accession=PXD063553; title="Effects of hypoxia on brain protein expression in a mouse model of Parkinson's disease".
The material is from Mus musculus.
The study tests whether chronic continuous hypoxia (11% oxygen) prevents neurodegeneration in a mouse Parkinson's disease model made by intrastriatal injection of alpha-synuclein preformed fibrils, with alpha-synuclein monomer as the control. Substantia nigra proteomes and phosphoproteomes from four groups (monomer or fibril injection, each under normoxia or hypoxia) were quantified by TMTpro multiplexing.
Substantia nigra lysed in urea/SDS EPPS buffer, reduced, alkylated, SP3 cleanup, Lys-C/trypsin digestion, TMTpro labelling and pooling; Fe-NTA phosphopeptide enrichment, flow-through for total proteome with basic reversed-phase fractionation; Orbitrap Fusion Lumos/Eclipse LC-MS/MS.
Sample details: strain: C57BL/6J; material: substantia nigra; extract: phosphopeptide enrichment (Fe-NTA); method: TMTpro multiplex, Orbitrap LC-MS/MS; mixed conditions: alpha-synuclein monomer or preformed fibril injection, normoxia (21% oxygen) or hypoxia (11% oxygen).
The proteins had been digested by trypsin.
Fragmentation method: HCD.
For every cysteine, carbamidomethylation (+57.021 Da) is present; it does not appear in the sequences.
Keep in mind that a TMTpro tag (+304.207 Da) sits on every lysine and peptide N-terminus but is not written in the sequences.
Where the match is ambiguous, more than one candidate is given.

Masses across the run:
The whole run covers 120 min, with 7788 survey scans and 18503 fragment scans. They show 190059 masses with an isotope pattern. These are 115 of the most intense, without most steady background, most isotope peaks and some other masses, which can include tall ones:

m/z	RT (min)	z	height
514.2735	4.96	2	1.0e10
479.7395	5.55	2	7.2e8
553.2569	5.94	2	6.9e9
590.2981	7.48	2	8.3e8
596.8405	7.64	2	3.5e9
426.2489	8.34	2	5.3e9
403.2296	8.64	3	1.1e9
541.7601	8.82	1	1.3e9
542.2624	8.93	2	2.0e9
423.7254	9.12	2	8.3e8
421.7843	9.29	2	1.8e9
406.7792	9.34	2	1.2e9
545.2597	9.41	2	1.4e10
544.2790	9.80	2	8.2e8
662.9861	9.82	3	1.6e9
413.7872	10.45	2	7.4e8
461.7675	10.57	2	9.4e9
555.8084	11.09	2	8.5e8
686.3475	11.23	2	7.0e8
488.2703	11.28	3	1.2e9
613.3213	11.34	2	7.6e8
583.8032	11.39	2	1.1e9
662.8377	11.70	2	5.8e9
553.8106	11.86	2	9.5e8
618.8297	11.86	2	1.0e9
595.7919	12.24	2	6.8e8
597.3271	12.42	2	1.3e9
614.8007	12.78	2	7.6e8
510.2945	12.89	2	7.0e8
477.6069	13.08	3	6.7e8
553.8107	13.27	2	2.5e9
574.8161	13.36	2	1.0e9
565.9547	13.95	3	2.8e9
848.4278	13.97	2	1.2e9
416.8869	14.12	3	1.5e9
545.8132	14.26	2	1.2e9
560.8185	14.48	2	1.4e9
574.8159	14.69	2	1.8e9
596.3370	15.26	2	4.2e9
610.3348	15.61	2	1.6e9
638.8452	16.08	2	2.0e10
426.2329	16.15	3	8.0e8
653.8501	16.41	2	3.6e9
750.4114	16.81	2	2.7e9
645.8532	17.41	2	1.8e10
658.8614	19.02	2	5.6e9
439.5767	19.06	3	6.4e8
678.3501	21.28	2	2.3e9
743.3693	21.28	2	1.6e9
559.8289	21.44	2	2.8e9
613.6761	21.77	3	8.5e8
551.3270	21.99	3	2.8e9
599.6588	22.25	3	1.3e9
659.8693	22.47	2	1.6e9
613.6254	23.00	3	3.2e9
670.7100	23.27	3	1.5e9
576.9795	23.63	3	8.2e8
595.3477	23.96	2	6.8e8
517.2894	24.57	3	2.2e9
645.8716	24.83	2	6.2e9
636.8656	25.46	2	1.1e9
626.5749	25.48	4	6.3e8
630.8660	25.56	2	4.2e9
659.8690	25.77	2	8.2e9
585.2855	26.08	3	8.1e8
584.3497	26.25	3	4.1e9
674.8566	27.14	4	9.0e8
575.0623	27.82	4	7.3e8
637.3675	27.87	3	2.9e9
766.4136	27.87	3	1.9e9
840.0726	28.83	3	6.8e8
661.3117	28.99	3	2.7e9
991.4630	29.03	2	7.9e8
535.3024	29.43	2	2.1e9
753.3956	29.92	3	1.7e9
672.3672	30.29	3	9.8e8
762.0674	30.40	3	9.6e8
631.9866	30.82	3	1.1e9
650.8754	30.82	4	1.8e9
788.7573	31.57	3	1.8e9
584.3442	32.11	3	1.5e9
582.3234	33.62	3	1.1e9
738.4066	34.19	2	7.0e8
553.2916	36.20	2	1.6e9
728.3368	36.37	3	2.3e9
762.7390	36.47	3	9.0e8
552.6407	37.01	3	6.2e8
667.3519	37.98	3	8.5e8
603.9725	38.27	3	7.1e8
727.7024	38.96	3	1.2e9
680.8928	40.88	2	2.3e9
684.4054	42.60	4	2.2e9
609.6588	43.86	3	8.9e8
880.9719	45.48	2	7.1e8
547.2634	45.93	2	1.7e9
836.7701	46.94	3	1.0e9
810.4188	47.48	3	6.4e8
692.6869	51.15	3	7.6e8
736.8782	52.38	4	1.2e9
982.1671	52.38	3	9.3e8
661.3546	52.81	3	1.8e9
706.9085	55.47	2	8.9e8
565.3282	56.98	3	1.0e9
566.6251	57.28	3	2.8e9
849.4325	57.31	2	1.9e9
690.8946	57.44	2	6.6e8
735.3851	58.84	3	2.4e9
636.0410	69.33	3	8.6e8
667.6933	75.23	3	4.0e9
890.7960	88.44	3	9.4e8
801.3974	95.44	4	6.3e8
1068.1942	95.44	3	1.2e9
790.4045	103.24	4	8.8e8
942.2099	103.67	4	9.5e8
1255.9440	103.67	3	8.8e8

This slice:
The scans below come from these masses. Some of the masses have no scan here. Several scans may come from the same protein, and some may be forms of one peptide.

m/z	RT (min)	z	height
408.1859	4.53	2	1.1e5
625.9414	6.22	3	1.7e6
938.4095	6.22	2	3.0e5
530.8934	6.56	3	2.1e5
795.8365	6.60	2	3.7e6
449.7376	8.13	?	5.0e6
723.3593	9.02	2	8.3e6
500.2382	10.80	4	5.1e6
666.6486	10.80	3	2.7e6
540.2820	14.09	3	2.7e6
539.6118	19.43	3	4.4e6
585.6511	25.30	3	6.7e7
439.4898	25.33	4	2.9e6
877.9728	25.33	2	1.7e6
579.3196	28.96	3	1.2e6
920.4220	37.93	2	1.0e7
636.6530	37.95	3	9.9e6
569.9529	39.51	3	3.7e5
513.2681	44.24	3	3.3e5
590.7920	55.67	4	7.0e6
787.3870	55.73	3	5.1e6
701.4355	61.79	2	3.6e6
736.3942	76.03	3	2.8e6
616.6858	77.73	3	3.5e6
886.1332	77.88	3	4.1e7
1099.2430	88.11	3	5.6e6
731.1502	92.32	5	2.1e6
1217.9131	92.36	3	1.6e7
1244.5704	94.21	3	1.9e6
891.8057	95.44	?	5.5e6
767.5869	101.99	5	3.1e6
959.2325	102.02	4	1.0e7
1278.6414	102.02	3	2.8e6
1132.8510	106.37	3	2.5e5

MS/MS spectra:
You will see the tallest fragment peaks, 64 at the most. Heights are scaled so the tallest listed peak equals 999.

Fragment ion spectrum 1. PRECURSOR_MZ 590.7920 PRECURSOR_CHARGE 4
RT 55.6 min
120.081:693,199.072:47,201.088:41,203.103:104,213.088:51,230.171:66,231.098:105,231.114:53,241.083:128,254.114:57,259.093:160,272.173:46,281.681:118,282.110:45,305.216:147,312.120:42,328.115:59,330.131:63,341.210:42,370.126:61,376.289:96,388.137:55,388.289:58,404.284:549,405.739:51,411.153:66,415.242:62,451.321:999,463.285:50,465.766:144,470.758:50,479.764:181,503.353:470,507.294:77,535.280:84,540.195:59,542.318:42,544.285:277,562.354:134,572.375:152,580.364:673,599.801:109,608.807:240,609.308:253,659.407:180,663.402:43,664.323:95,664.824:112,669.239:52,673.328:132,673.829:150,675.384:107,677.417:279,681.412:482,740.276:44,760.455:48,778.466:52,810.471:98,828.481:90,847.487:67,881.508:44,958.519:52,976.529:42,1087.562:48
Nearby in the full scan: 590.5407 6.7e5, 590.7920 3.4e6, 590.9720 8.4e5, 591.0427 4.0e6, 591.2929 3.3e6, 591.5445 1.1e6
Match: VVSSTS(ph)EEEEAFTEK (good, 90%)
Protein: Oxidation resistance protein 1 (Oxr1, Q4KMM3)
Fragment annotation:
120.081: imm F
201.088: internal EA
203.103: internal TE-CO
213.088: internal TE-H2O
231.098: internal TE
241.083: internal EE-H2O
259.093: internal EE
281.681: y2-H2O^2
305.216: tag ion
312.120: internal EEA-H2O
330.131: internal EEA
341.210: y3^2
370.126: internal EEE-H2O
376.289: a1
388.137: internal EEE
404.284: b1
405.739: y4-H2O^2
451.321: y1
503.353: b2
562.354: y2-H2O
572.375: b3-H2O
580.364: y2
659.407: b4-H2O
663.402: y3-H2O
677.417: b4
681.412: y3
760.455: b5-H2O
778.466: b5
810.471: y4-H2O
828.481: y4
847.487: b6-H3PO4
881.508: y5-H2O
976.529: b7-H3PO4

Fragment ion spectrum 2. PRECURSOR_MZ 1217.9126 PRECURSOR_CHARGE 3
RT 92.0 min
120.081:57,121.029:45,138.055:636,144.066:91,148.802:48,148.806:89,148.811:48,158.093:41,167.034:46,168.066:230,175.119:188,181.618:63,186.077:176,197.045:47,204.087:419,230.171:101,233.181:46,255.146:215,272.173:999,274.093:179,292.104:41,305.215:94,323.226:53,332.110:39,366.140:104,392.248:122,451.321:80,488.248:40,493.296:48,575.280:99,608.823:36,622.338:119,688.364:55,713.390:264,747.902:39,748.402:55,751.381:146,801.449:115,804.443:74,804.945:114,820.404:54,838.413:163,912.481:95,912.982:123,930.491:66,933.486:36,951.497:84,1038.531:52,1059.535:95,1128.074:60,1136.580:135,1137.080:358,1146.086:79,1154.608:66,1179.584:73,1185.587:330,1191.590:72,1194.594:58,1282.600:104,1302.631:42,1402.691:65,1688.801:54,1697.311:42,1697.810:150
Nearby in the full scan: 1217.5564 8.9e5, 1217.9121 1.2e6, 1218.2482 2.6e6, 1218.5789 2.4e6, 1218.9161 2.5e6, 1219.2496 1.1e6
Match: STEESLSEDAFTESELS(ph)PIREELLSSEPR (firm, 98%)
Protein: Oxidation resistance protein 1 (Oxr1, Q4KMM3)
Fragment annotation:
120.081: imm F
158.093: y1-NH3
175.119: y1
255.146: y2-NH3
272.173: y2
305.215: tag ion
332.110: internal SED
392.248: b1
488.248: y4
493.296: b2
575.280: y5
622.338: b3
688.364: y6
713.390: y12^2
747.902: y13-H3PO4^2
748.402: y13-H3PO4^2 13C
751.381: b4
801.449: y7
804.443: y14-H3PO4^2
804.945: y14-H3PO4^2 13C
820.404: b5-H2O
838.413: b5
912.481: y8-H2O
930.491: y8
933.486: b6-H2O
951.497: b6
1038.531: b7
1059.535: y9
1136.580: y20-H3PO4^2
1137.080: y20-H3PO4^2 13C
1282.600: b9

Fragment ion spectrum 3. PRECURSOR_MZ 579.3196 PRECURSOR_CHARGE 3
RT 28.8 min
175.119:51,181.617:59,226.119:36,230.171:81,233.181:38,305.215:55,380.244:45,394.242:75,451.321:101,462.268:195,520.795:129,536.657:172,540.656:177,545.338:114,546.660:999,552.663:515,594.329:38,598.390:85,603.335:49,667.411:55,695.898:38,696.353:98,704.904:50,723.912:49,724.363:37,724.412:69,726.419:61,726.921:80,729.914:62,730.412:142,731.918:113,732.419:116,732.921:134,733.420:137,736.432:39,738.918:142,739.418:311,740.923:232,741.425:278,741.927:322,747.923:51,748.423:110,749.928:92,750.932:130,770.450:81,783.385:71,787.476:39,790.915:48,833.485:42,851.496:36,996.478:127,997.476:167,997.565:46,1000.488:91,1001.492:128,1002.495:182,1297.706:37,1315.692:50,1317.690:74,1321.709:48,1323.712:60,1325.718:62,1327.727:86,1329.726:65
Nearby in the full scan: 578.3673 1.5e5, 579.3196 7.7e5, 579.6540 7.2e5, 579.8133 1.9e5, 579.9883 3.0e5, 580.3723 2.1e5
Match: TRPQPSS(ph)FK (fair, 80%); or TRPQPS(ph)SFK (speculative, 20%)
Same sequence; the site is what is uncertain.
Protein: Coiled-coil domain containing 74A (Ccdc74a, E9Q9U8)
Fragment annotation, assuming the first:
305.215: tag ion
394.242: b4^2
451.321: y1
520.795: b7-H3PO4^2
545.338: b2-NH3
546.660: precursor-H3PO4^3
594.329: b8-H3PO4^2
598.390: y2
667.411: y3-H3PO4
770.450: b4-NH3
787.476: b4
851.496: y5-H3PO4

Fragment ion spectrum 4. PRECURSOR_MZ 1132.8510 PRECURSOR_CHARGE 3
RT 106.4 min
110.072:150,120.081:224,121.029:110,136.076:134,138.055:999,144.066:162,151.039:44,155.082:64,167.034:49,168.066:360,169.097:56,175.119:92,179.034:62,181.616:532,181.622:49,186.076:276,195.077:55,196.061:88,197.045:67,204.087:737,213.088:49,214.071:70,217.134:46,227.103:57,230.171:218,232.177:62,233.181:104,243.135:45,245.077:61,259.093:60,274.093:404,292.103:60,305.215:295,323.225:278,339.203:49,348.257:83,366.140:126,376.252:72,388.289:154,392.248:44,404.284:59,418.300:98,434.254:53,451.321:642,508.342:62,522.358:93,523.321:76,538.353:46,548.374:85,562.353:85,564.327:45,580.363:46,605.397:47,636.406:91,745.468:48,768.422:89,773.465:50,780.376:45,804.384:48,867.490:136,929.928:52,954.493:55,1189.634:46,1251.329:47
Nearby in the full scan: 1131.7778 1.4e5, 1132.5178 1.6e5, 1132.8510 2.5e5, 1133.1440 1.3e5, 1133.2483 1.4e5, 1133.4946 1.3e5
Match: no peptide assigned

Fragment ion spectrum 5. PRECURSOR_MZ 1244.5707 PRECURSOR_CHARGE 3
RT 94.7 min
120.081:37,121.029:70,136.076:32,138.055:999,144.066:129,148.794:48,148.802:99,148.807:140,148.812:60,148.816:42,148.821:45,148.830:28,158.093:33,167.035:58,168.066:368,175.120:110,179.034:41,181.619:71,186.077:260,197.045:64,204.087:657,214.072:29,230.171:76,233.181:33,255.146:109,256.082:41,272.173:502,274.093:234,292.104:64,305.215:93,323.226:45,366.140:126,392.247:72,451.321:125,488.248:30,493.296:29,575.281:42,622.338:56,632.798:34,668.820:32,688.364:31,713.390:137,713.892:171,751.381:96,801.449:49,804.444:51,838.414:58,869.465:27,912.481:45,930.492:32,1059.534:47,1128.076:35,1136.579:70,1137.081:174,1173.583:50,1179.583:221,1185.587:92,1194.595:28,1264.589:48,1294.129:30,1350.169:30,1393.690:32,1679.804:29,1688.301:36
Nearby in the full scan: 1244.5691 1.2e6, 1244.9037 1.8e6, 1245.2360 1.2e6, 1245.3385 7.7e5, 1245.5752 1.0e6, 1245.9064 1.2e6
Relative to scan 2, this peptide measures about 79.97 Da heavier. The peaks in common include scan 2's y2, y4, y5, y6, y7, y8, y9 and y12^2.
Match: STEESLS(ph)EDAFTESELS(ph)PIREELLSSEPR (good, 90%); or STEES(ph)LSEDAFTESELS(ph)PIREELLSSEPR (speculative, 5%)
Same sequence; the site is what is uncertain.
Protein: Oxidation resistance protein 1 (Oxr1, Q4KMM3)
Fragment annotation, assuming the first:
120.081: imm F
158.093: y1-NH3
175.120: y1
255.146: y2-NH3
272.173: y2
305.215: tag ion
392.247: b1
488.248: y4
493.296: b2
575.281: y5
622.338: b3
688.364: y6
713.390: y12^2
713.892: y12^2 13C
751.381: b4
801.449: y7
804.444: y14-H3PO4^2
838.414: b5
912.481: y8-H2O
930.492: y8
1059.534: y9
1136.579: y20-H3PO4^2
1137.081: y20-H3PO4^2 13C
1264.589: b9-H3PO4

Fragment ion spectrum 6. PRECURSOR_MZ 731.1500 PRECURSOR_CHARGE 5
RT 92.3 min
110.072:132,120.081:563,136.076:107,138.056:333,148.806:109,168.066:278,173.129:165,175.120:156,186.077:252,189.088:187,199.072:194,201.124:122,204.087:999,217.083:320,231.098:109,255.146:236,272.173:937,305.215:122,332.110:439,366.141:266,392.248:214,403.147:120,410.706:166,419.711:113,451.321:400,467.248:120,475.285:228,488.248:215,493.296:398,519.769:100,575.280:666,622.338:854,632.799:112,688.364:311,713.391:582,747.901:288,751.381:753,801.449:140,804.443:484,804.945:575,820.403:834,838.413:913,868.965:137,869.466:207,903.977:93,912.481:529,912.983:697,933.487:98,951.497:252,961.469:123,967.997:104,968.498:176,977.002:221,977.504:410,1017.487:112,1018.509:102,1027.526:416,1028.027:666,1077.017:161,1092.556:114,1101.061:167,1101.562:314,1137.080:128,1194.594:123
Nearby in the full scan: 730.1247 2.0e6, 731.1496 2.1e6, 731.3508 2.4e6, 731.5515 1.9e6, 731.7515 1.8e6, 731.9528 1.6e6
The same neutral mass as scan 2, at another charge and at about the same time. Recurring here: that scan's b6, y1, y2, y4, y5, y6, y7 and y12^2.
Match: STEESLSEDAFTESELS(ph)PIREELLSSEPR (firm, 99%)
Protein: Oxidation resistance protein 1 (Oxr1, Q4KMM3)
Fragment annotation:
120.081: imm F
173.129: internal SL-CO
175.120: y1
189.088: internal ES-CO
199.072: internal ES-H2O
201.124: internal SL
217.083: internal ES
231.098: internal TE
255.146: y2-NH3
272.173: y2
305.215: tag ion
332.110: internal SED
392.248: b1
403.147: internal SEDA
475.285: b2-H2O
488.248: y4
493.296: b2
575.280: y5
622.338: b3
688.364: y6
713.391: y12^2
747.901: y13-H3PO4^2
751.381: b4
801.449: y7
804.443: y14-H3PO4^2
804.945: y14-H3PO4^2 13C
820.403: b5-H2O
838.413: b5
868.965: y15-H3PO4^2
869.466: y15-H3PO4^2 13C
912.481: y8-H2O
933.487: b6-H2O
951.497: b6
961.469: y16^2
977.002: y17-H3PO4^2
977.504: y17-H3PO4^2 13C
1017.487: y17-NH3^2
1027.526: y18-H3PO4^2
1028.027: y18-H3PO4^2 13C
1101.061: y19-H3PO4^2
1101.562: y19-H3PO4^2 13C

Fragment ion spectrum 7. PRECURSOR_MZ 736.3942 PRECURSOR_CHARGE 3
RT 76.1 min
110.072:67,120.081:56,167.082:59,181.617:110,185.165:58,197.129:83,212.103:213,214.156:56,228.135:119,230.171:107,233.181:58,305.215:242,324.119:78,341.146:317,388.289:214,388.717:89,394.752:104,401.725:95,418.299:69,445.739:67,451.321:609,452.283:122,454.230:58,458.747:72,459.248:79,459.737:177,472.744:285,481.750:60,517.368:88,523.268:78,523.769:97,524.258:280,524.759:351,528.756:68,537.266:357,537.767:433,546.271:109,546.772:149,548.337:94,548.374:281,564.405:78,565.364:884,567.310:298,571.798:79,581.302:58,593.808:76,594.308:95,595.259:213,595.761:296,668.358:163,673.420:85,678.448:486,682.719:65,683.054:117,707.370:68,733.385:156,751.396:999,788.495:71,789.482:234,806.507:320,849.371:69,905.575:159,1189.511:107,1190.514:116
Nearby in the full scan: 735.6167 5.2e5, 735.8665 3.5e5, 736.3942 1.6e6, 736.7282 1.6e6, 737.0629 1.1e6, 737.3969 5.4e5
Match: FDTT(ph)PNELVQLNK (firm, 98%)
Protein: Oxidation resistance protein 1 (Oxr1, Q4KMM3)
Fragment annotation:
120.081: imm F
212.103: internal PN
228.135: internal VQ
305.215: tag ion
341.146: internal PNE
451.321: y1
452.283: b1
454.230: internal PNEL
548.337: y2-NH3
565.364: y2
567.310: b2
668.358: b3
678.448: y3
751.396: b4-H3PO4
788.495: y4-H2O
789.482: y4-NH3
806.507: y4
849.371: b4
905.575: y5
1189.511: b7
1190.514: b7 13C

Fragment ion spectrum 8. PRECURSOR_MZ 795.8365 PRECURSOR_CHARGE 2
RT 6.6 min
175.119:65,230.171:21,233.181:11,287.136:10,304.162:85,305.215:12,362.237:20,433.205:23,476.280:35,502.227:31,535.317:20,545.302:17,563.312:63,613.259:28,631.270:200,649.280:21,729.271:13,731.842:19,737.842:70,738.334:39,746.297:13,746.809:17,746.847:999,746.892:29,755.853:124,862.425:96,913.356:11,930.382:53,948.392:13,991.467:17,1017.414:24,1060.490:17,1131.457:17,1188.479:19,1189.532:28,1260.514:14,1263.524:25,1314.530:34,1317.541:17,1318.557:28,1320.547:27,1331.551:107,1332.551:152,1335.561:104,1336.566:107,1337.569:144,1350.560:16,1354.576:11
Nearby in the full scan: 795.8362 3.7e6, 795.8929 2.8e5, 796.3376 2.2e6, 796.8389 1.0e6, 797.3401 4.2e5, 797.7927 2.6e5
Match: GNSPSDES(ph)EER (firm, 99%)
Protein: Astrotactin-1 (Astn1, Q61137)
Fragment annotation:
175.119: y1
287.136: y2-NH3
304.162: y2
305.215: tag ion
362.237: b1
433.205: y3
476.280: b2
502.227: y4-H3PO4
535.317: a3
545.302: b3-H2O
563.312: b3
631.270: y5-H3PO4
746.297: y6-H3PO4
746.847: precursor-H3PO4^2
862.425: b6
930.382: y8-H3PO4
991.467: b7
1017.414: y9-H3PO4
1060.490: b8-H3PO4
1131.457: y10-H3PO4
1189.532: b9-H3PO4

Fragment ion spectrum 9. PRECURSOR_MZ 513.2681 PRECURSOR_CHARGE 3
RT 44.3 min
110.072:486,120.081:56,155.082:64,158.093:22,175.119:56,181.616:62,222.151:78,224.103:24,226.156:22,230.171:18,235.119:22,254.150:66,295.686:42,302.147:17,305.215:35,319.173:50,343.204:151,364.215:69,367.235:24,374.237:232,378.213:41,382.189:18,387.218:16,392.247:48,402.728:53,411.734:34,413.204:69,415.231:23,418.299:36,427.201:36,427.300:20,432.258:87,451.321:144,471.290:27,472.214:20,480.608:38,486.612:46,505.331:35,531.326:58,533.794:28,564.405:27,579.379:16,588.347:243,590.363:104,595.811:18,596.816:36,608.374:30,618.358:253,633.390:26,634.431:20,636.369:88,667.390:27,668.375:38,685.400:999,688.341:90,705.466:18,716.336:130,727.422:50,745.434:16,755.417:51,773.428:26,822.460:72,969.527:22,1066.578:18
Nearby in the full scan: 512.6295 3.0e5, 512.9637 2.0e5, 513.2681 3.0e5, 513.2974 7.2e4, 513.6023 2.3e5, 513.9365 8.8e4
Match: S(ph)PFHPGVLGSR (firm, 99%)
Protein: Uncharacterized protein KIAA1671 (Kiaa1671, Q8BRV5)
Fragment annotation:
110.072: imm H
120.081: imm F
155.082: internal PG
158.093: y1-NH3
175.119: y1
235.119: internal HP
254.150: internal PGV
302.147: y3-NH3
305.215: tag ion
319.173: y3
343.204: y7^2
367.235: internal PGVL
378.213: b4-H3PO4^2
382.189: internal PFH
402.728: y8-H2O^2
411.734: y8^2
415.231: y4-NH3
427.201: b4^2
432.258: y4
471.290: b2-H3PO4
472.214: b1
480.608: precursor-H3PO4^3
531.326: y5
533.794: y10^2
588.347: y6
618.358: b3-H3PO4
667.390: y7-H2O
668.375: y7-NH3
685.400: y7
688.341: a3
716.336: b3
755.417: b4-H3PO4
822.460: y8
969.527: y9
1066.578: y10

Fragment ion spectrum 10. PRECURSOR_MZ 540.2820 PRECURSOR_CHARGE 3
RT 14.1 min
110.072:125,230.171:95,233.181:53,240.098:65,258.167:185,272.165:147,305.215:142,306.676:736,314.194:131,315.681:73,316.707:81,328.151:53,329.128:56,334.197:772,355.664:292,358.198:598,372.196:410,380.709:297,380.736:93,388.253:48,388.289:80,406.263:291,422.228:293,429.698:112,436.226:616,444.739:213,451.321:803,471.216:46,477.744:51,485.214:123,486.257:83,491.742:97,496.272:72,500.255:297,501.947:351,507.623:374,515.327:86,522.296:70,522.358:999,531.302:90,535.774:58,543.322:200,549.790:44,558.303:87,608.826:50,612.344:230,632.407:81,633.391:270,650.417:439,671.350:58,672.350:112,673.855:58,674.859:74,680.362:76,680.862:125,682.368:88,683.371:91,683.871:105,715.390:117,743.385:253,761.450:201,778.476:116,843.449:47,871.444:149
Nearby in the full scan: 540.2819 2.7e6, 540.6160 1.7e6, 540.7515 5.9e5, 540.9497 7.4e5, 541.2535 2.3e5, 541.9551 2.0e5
Match: THS(ph)MQQAK (firm, 99%)
Protein: Oxidation resistance protein 1 (Oxr1, Q4KMM3)
Fragment annotation:
110.072: imm H
272.165: b2^2
305.215: tag ion
306.676: b3-H3PO4^2
355.664: b3^2
372.196: b4-H3PO4^2
406.263: b1
436.226: b5-H3PO4^2
451.321: y1
485.214: b5^2
500.255: b6-H3PO4^2
507.623: precursor-H3PO4^3
515.327: a2
522.358: y2
535.774: b7-H3PO4^2
543.322: b2
558.303: y7-H3PO4^2
612.344: b3-H3PO4
632.407: y3-H2O
633.391: y3-NH3
650.417: y3
743.385: b4-H3PO4
761.450: y4-NH3
778.476: y4
871.444: b5-H3PO4

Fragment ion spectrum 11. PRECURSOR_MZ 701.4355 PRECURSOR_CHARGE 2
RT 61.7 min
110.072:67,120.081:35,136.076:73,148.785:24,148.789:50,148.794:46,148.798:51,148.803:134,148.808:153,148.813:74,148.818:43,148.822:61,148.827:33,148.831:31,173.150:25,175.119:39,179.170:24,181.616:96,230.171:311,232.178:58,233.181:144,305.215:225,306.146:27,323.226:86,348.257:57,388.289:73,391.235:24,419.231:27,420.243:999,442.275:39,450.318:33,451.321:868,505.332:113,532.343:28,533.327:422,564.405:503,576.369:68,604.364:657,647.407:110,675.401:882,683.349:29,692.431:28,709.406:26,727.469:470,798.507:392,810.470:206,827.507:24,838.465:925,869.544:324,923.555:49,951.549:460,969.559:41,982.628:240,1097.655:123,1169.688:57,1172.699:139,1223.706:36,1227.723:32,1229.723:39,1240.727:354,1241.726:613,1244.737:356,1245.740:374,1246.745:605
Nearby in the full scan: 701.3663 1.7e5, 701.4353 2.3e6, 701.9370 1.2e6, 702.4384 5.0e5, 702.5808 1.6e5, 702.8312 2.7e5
Match: DIAAYIK (firm, 99%)
Protein: Dynein light chain 2, cytoplasmic (Dynll2, Q9D0M5)
Fragment annotation:
136.076: imm Y
305.215: tag ion
306.146: internal AAY
419.231: internal IAAY
420.243: b1
451.321: y1
505.332: a2
533.327: b2
564.405: y2
576.369: a3
604.364: b3
647.407: a4
675.401: b4
692.431: precursor-H2O^2
727.469: y3
798.507: y4
810.470: a5
838.465: b5
869.544: y5
923.555: a6
951.549: b6
982.628: y6

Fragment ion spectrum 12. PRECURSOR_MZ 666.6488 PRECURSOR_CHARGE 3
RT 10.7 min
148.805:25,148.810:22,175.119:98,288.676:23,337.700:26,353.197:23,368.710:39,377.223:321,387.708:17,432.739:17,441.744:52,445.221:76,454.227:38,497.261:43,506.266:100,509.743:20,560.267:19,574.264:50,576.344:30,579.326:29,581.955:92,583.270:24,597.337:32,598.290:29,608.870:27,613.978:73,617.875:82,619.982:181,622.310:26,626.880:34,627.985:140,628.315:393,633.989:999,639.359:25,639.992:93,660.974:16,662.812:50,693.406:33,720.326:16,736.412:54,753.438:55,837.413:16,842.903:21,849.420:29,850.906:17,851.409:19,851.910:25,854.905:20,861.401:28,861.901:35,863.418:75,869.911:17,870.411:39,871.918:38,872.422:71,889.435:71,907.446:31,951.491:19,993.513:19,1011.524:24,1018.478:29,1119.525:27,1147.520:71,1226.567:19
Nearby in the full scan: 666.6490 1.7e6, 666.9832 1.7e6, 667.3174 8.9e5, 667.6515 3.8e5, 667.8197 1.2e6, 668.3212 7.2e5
Match: RDES(ph)DEEPPRVER (firm, 99%)
Protein: Uncharacterized protein KIAA1671 (Kiaa1671, Q8BRV5)
Fragment annotation:
175.119: y1
288.676: b2^2
353.197: b3^2
368.710: y6-NH3^2
377.223: y6^2
387.708: b4-H3PO4^2
432.739: y7-H2O^2
441.744: y7^2
445.221: b5-H3PO4^2
497.261: y8-H2O^2
506.266: y8^2
509.743: b6-H3PO4^2
574.264: b7-H3PO4^2
576.344: b2
579.326: internal PPRVE
598.290: y10-H3PO4^2
633.989: precursor-H3PO4^3
639.359: y5-NH3
660.974: precursor-NH3^3
662.812: y11-H3PO4^2
720.326: y12-H3PO4^2
736.412: y6-NH3
753.438: y6
863.418: b12-H3PO4^2
889.435: b5-H3PO4
993.513: y8-H2O
1011.524: y8
1018.478: b6-H3PO4
1147.520: b7-H3PO4

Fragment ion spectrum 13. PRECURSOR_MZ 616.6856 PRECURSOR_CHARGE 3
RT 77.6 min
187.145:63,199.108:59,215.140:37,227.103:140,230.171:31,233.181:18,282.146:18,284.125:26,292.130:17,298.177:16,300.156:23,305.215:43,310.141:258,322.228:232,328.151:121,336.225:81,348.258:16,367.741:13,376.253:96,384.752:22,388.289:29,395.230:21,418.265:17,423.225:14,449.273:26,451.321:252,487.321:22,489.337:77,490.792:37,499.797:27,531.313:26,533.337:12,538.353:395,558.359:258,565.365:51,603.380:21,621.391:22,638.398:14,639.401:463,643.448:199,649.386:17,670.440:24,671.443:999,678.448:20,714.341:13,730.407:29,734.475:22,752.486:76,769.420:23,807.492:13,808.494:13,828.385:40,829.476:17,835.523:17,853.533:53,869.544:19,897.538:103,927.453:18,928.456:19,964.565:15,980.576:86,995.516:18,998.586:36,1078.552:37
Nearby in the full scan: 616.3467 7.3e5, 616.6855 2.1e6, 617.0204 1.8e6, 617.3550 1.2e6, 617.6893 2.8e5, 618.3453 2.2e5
Match: ALS(ph)LPETLTSK (firm, 99%)
Protein: Protein unc-79 homolog (Unc79, Q0KK59)
Fragment annotation:
187.145: internal TL-CO
199.108: internal PE-CO
215.140: internal TL
227.103: internal PE
305.215: tag ion
310.141: internal PET-H2O
328.151: internal PET
348.258: a1
367.741: y4-H2O^2
376.253: b1
418.265: y5-H2O^2
451.321: y1
489.337: b2
531.313: y7-H2O^2
538.353: y2
558.359: b3-H3PO4
621.391: y3-H2O
639.401: y3
671.443: b4-H3PO4
734.475: y4-H2O
752.486: y4
769.420: b4
835.523: y5-H2O
853.533: y5
897.538: b6-H3PO4
964.565: y6-H2O
995.516: b6
998.586: b7-H3PO4
1078.552: b7-H2O

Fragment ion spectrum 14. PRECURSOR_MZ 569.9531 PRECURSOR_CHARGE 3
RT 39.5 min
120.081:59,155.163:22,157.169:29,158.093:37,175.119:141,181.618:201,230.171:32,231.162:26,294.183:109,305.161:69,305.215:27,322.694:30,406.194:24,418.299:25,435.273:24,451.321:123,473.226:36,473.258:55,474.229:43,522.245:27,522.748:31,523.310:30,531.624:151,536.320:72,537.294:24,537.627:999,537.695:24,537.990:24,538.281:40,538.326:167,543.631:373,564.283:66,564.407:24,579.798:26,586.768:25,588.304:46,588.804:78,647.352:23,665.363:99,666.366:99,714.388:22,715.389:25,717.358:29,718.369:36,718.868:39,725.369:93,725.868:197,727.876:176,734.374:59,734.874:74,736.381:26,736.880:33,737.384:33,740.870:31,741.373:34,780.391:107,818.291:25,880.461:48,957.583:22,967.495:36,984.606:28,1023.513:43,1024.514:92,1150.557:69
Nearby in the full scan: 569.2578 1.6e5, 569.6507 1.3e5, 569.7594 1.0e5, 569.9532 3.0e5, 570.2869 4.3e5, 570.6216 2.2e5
Match: no confident match

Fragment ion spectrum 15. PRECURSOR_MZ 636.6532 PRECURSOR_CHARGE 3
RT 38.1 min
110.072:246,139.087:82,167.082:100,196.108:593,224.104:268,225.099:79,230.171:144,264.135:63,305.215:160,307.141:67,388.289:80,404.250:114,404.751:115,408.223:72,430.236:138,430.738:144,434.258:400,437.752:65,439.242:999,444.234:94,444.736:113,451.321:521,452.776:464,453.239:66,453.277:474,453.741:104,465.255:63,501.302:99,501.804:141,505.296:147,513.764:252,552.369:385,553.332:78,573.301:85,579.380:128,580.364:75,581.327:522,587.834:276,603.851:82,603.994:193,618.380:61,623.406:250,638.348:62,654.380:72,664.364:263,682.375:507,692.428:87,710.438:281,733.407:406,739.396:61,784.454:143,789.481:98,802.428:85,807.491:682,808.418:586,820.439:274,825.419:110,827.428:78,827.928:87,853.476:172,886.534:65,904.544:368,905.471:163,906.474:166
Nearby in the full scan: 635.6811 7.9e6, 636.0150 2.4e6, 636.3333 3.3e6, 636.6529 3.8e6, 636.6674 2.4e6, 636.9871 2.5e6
Match: AEIDSHS(ph)FGEK (good, 95%)
Protein: BCL2/adenovirus E1B 19 kDa protein-interacting protein 3 (Bnip3, O55003)
Fragment annotation:
110.072: imm H
305.215: tag ion
451.321: y1
505.296: b2
513.764: b7-H3PO4^2
580.364: y2
603.994: precursor-H3PO4^3
618.380: b3
733.407: b4
784.454: y4
802.428: b5-H2O
820.439: b5
853.476: y5-H3PO4

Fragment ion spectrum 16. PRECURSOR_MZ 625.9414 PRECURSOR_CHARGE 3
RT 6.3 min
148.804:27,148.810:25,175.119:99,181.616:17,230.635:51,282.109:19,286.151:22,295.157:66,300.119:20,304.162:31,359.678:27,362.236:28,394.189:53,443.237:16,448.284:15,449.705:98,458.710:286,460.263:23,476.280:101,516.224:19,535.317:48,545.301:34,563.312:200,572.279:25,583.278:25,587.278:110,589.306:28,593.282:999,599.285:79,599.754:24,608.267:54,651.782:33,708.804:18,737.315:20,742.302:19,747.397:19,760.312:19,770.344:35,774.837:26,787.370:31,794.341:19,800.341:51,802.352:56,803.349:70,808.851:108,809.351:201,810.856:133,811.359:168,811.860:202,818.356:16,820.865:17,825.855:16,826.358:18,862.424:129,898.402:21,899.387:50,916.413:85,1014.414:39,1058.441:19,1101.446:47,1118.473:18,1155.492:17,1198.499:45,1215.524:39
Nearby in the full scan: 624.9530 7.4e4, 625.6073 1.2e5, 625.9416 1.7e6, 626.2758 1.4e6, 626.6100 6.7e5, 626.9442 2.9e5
Compared with scan 8, the neutral mass is about 285.14 Da heavier. Recurring here: scan 8's b1, b2, b3, b6, y1 and y2.
Match: GNSPSDES(ph)EERER (firm, 99%)
Protein: Astrotactin-1 (Astn1, Q61137)
Fragment annotation:
175.119: y1
230.635: y3^2
282.109: internal PSD-H2O
286.151: y2-H2O
295.157: y4^2
300.119: internal PSD
304.162: y2
359.678: y5^2
362.236: b1
394.189: y6-H3PO4^2
443.237: y3-NH3
448.284: a2
458.710: y7-H3PO4^2
460.263: y3
476.280: b2
516.224: y8-H3PO4^2
535.317: a3
545.301: b3-H2O
563.312: b3
572.279: y4-NH3
589.306: y4
593.282: precursor-H3PO4^3
608.267: y10-H3PO4^2
651.782: y11-H3PO4^2
708.804: y12-H3PO4^2
747.397: b5
787.370: y6-H3PO4
862.424: b6
916.413: y7-H3PO4
1118.473: y9-H3PO4
1215.524: y10-H3PO4

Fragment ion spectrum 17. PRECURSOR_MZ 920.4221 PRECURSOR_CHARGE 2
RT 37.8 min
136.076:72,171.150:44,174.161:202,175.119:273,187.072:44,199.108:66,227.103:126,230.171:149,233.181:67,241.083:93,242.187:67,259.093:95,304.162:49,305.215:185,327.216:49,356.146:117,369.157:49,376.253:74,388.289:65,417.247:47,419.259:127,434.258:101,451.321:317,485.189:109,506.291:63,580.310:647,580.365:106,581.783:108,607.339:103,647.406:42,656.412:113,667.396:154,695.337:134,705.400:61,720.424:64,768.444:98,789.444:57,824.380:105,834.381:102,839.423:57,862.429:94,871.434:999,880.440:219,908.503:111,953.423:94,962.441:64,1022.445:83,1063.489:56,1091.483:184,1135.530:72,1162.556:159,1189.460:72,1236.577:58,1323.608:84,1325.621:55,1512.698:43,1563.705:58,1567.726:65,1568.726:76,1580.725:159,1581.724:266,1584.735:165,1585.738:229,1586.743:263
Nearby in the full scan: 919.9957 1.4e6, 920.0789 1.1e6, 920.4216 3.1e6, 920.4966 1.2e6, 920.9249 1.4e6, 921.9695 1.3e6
Match: NSTLS(ph)EEDYIER (firm, 99%)
Protein: BCL2/adenovirus E1B 19 kDa protein-interacting protein 3 (Bnip3, O55003)
Fragment annotation:
136.076: imm Y
175.119: y1
241.083: internal EE-H2O
259.093: internal EE
304.162: y2
305.215: tag ion
417.247: y3
419.259: b1
506.291: b2
580.310: y4
607.339: b3
695.337: y5
720.424: b4
789.444: b5-H3PO4
824.380: y6
871.434: precursor-H3PO4^2
953.423: y7
1022.445: y8-H3PO4
1135.530: y9-H3PO4
1162.556: b8-H3PO4
1236.577: y10-H3PO4
1323.608: y11-H3PO4
1325.621: b9-H3PO4

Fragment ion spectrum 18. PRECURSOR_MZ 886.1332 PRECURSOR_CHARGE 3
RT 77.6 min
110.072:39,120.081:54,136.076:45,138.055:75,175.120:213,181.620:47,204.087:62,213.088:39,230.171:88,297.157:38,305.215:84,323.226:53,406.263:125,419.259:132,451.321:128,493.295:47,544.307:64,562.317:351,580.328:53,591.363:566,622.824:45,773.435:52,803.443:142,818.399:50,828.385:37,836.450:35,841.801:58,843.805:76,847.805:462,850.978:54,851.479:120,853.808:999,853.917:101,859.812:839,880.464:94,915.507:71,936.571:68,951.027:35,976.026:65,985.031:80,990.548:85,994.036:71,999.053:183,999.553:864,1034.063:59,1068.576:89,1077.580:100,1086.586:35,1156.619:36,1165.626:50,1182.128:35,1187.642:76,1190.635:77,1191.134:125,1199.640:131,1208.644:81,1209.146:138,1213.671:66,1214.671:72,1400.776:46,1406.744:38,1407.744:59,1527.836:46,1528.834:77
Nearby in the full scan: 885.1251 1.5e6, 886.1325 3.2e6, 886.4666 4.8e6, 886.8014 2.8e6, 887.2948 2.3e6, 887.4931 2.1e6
Match: TSS(ph)PAQGVGASVSALRPDLGFVR (good, 90%)
Protein: Plasmolipin (Pllp, Q9DCU2)
Fragment annotation:
120.081: imm F
175.120: y1
297.157: internal PAQ
305.215: tag ion
406.263: b1
493.295: b2
562.317: b3-H3PO4
591.363: y5
803.443: y7
828.385: b5
850.978: y17^2
880.464: precursor-NH3^3
990.548: y20-NH3^2
999.053: y20^2
1213.671: y11-NH3
1214.671: y11-NH3 13C
1527.836: y15-NH3
1528.834: y15-NH3 13C

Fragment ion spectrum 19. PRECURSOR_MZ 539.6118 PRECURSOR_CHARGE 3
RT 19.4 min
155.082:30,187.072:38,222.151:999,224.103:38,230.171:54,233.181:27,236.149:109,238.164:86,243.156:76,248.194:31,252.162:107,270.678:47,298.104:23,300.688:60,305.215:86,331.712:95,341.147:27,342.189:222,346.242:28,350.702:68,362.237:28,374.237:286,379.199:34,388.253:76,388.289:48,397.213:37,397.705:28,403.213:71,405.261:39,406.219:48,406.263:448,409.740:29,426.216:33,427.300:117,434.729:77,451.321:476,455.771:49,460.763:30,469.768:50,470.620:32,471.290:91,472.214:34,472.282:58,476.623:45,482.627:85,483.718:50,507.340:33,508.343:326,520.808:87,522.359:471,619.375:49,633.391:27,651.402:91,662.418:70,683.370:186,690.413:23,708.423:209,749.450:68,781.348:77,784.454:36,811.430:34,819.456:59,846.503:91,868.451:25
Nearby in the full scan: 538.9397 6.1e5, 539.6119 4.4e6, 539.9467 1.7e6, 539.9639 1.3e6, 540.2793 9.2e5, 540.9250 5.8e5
Match: S(ph)PPDQGEAK (firm, 99%)
Protein: TOX high mobility group box family member 2 (Tox2, A2A472)
Fragment annotation:
305.215: tag ion
341.147: internal PDQ
409.740: y5-H2O^2
451.321: y1
471.290: b2-H3PO4
472.214: b1
522.359: y2
633.391: y3-H2O
651.402: y3
683.370: b4-H3PO4
690.413: y4-H2O
708.423: y4
781.348: b4
811.430: b5-H3PO4
819.456: y5-NH3
868.451: b6-H3PO4

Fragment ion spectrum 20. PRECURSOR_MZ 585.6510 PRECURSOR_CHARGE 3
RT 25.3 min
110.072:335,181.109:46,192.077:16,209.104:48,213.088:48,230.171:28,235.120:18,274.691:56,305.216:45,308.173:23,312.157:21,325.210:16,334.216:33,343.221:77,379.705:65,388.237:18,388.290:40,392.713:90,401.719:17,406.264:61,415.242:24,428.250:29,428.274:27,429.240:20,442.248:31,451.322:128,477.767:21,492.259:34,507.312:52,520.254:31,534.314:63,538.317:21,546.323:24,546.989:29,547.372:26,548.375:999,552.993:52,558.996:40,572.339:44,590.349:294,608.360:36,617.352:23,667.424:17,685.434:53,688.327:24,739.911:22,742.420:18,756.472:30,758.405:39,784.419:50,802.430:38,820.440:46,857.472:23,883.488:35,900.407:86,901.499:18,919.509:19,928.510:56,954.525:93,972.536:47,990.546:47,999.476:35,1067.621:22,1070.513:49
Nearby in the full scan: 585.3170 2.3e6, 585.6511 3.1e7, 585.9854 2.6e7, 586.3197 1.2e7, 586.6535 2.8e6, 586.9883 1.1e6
Match: TTT(ph)PDVAHPK (firm, 98%)
Protein: Oxidation resistance protein 1 (Oxr1, Q4KMM3)
Fragment annotation:
110.072: imm H
181.109: internal AH-CO
209.104: internal AH
213.088: internal PD
235.120: internal HP
274.691: y2^2
305.216: tag ion
308.173: internal VAH
312.157: internal PDV
343.221: y3^2
406.264: b1
428.274: y5^2
451.322: y1
507.312: b2
520.254: internal PDVAH
534.314: y7^2
548.375: y2
552.993: precursor-H3PO4^3
590.349: b3-H3PO4
667.424: y3-H2O
685.434: y3
688.327: b3
756.472: y4
802.430: b5-H3PO4
900.407: b5
901.499: b6-H3PO4
972.536: b7-H3PO4
999.476: b6
1067.621: y7
1070.513: b7

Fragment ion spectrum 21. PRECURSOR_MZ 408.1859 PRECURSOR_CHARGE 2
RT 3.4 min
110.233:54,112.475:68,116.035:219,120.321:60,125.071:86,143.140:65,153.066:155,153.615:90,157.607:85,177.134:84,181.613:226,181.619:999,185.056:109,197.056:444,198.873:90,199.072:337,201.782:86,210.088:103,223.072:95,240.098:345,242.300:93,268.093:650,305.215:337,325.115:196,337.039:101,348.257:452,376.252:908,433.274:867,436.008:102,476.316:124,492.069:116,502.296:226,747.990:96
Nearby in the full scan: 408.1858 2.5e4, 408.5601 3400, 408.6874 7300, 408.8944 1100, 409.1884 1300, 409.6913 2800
Match: no reliable match

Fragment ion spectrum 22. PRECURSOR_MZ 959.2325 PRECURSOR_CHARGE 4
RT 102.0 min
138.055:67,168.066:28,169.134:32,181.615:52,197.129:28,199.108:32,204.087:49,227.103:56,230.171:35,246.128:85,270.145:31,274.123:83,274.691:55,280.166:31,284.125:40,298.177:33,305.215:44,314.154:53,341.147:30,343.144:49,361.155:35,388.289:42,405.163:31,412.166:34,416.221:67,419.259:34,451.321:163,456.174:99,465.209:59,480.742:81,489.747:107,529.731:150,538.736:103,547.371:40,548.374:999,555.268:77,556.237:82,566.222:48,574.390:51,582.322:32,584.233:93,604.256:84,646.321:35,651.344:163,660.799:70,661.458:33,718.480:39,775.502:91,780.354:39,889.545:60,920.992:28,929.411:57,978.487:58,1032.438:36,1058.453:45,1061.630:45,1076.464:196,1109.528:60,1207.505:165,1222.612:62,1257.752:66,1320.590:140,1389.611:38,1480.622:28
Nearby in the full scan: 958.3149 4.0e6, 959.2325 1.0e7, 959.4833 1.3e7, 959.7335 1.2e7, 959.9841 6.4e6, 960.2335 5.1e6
Match: NYS(ph)PTEMICISSLLPEGGDGAPVTANGGLPK (firm, 99%)
Protein: P-selectin glycoprotein ligand 1 (Selplg, Q62170)
Fragment annotation:
169.134: internal PV-CO
197.129: internal PV
199.108: internal PT
227.103: internal PE
246.128: internal IC-CO
274.123: internal IC
274.691: y2^2
280.166: internal PVT-H2O
284.125: internal PEG
298.177: internal PVT
305.215: tag ion
341.147: internal PEGG
343.144: internal CIS-H2O
361.155: internal CIS
405.163: internal MIC
419.259: b1
451.321: y1
456.174: internal PEGGD
548.374: y2
582.322: b2
651.344: b3-H3PO4
661.458: y3
718.480: y4
775.502: y5
889.545: y6
920.992: y17^2
929.411: b5-H2O
978.487: b6-H3PO4
1058.453: b6-H2O
1061.630: y8
1076.464: b6
1109.528: b7-H3PO4
1207.505: b7
1222.612: b8-H3PO4
1257.752: y10
1320.590: b8
1480.622: b9

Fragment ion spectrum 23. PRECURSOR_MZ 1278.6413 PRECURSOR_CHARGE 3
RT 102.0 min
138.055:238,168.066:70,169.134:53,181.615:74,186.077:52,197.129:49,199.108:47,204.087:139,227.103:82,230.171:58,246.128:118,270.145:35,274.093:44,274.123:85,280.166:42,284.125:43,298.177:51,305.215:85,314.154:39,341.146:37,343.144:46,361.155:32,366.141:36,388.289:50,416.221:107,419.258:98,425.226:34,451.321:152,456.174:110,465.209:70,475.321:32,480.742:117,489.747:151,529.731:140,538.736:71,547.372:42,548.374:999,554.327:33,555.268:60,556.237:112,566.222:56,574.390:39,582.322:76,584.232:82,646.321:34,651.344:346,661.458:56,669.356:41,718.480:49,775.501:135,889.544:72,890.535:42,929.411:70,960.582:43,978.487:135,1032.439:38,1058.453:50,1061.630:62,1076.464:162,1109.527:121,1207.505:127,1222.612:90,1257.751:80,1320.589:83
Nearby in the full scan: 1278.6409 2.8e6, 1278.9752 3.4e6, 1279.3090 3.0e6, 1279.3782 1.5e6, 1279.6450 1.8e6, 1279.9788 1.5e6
Same neutral mass as scan 22, in a different charge state and at about the same time. Recurring here: scan 22's y1, y2, y3, y4, y5, y6, y8 and y10.
Match: NYS(ph)PTEMICISSLLPEGGDGAPVTANGGLPK (good, 95%)
Protein: P-selectin glycoprotein ligand 1 (Selplg, Q62170)
Fragment annotation:
169.134: internal PV-CO
197.129: internal PV
199.108: internal PT
227.103: internal PE
246.128: internal IC-CO
274.123: internal IC
280.166: internal PVT-H2O
284.125: internal PEG
298.177: internal PVT
305.215: tag ion
341.146: internal PEGG
343.144: internal CIS-H2O
361.155: internal CIS
419.258: b1
451.321: y1
456.174: internal PEGGD
548.374: y2
554.327: a2
582.322: b2
651.344: b3-H3PO4
661.458: y3
718.480: y4
775.501: y5
889.544: y6
929.411: b5-H2O
960.582: y7
978.487: b6-H3PO4
1058.453: b6-H2O
1061.630: y8
1076.464: b6
1109.527: b7-H3PO4
1207.505: b7
1222.612: b8-H3PO4
1257.751: y10
1320.589: b8

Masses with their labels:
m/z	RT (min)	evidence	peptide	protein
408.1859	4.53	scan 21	no label	-
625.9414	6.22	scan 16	GNSPSDES(ph)EERER	Astn1
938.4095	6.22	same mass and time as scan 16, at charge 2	GNSPSDES(ph)EERER	Astn1
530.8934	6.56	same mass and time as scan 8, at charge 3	GNSPSDES(ph)EER	Astn1
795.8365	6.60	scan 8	GNSPSDES(ph)EER	Astn1
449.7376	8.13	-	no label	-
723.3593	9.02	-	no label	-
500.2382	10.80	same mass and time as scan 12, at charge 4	RDES(ph)DEEPPRVER	Kiaa1671
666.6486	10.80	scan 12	RDES(ph)DEEPPRVER	Kiaa1671
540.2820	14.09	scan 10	THS(ph)MQQAK	Oxr1
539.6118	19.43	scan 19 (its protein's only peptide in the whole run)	S(ph)PPDQGEAK	Tox2 (rests on one peptide)
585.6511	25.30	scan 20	TTT(ph)PDVAHPK	Oxr1
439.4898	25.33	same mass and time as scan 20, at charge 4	TTT(ph)PDVAHPK	Oxr1
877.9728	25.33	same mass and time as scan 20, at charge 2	TTT(ph)PDVAHPK	Oxr1
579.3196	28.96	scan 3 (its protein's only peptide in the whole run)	TRPQPSS(ph)FK (site uncertain)	Ccdc74a (rests on one peptide)
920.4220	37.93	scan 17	NSTLS(ph)EEDYIER	Bnip3
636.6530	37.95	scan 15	AEIDSHS(ph)FGEK	Bnip3
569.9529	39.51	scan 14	no label	-
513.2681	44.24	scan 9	S(ph)PFHPGVLGSR	Kiaa1671
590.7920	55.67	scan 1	VVSSTS(ph)EEEEAFTEK	Oxr1
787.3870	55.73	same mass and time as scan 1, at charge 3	VVSSTS(ph)EEEEAFTEK	Oxr1
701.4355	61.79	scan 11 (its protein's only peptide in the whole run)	DIAAYIK	Dynll2 (rests on one peptide)
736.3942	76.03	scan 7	FDTT(ph)PNELVQLNK	Oxr1
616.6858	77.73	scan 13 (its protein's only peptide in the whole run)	ALS(ph)LPETLTSK	Unc79 (rests on one peptide)
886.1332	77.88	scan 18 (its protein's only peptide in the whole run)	TSS(ph)PAQGVGASVSALRPDLGFVR	Pllp (rests on one peptide)
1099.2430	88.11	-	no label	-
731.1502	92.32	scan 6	STEESLSEDAFTESELS(ph)PIREELLSSEPR	Oxr1
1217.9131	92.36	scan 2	STEESLSEDAFTESELS(ph)PIREELLSSEPR	Oxr1
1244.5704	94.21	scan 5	STEESLS(ph)EDAFTESELS(ph)PIREELLSSEPR (site uncertain)	Oxr1
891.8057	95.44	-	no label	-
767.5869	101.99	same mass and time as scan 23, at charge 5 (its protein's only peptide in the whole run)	NYS(ph)PTEMICISSLLPEGGDGAPVTANGGLPK	Selplg (rests on one peptide)
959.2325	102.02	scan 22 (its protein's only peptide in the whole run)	NYS(ph)PTEMICISSLLPEGGDGAPVTANGGLPK	Selplg (rests on one peptide)
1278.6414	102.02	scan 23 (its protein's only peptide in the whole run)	NYS(ph)PTEMICISSLLPEGGDGAPVTANGGLPK	Selplg (rests on one peptide)
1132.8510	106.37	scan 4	no label	-

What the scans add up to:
- Scans 1, 2, 5, 6, 7, 10 and 20: 5 peptides of Oxidation resistance protein 1 (Oxr1, Q4KMM3). These scans cover residues 115-127, 174-183, 199-213, 330-358 and 501-508 of its 866 residues.
- Scans 8 and 16: 2 peptides of Astrotactin-1 (Astn1, Q61137). These scans cover residues 899-911 of its 1302 residues.
- Scans 9 and 12: 2 peptides of Uncharacterized protein KIAA1671 (Kiaa1671, Q8BRV5). These scans cover residues 202-214 and 262-272 of its 308 residues.
- Scans 15 and 17: 2 peptides of BCL2/adenovirus E1B 19 kDa protein-interacting protein 3 (Bnip3, O55003). These scans cover residues 73-95 of its 187 residues.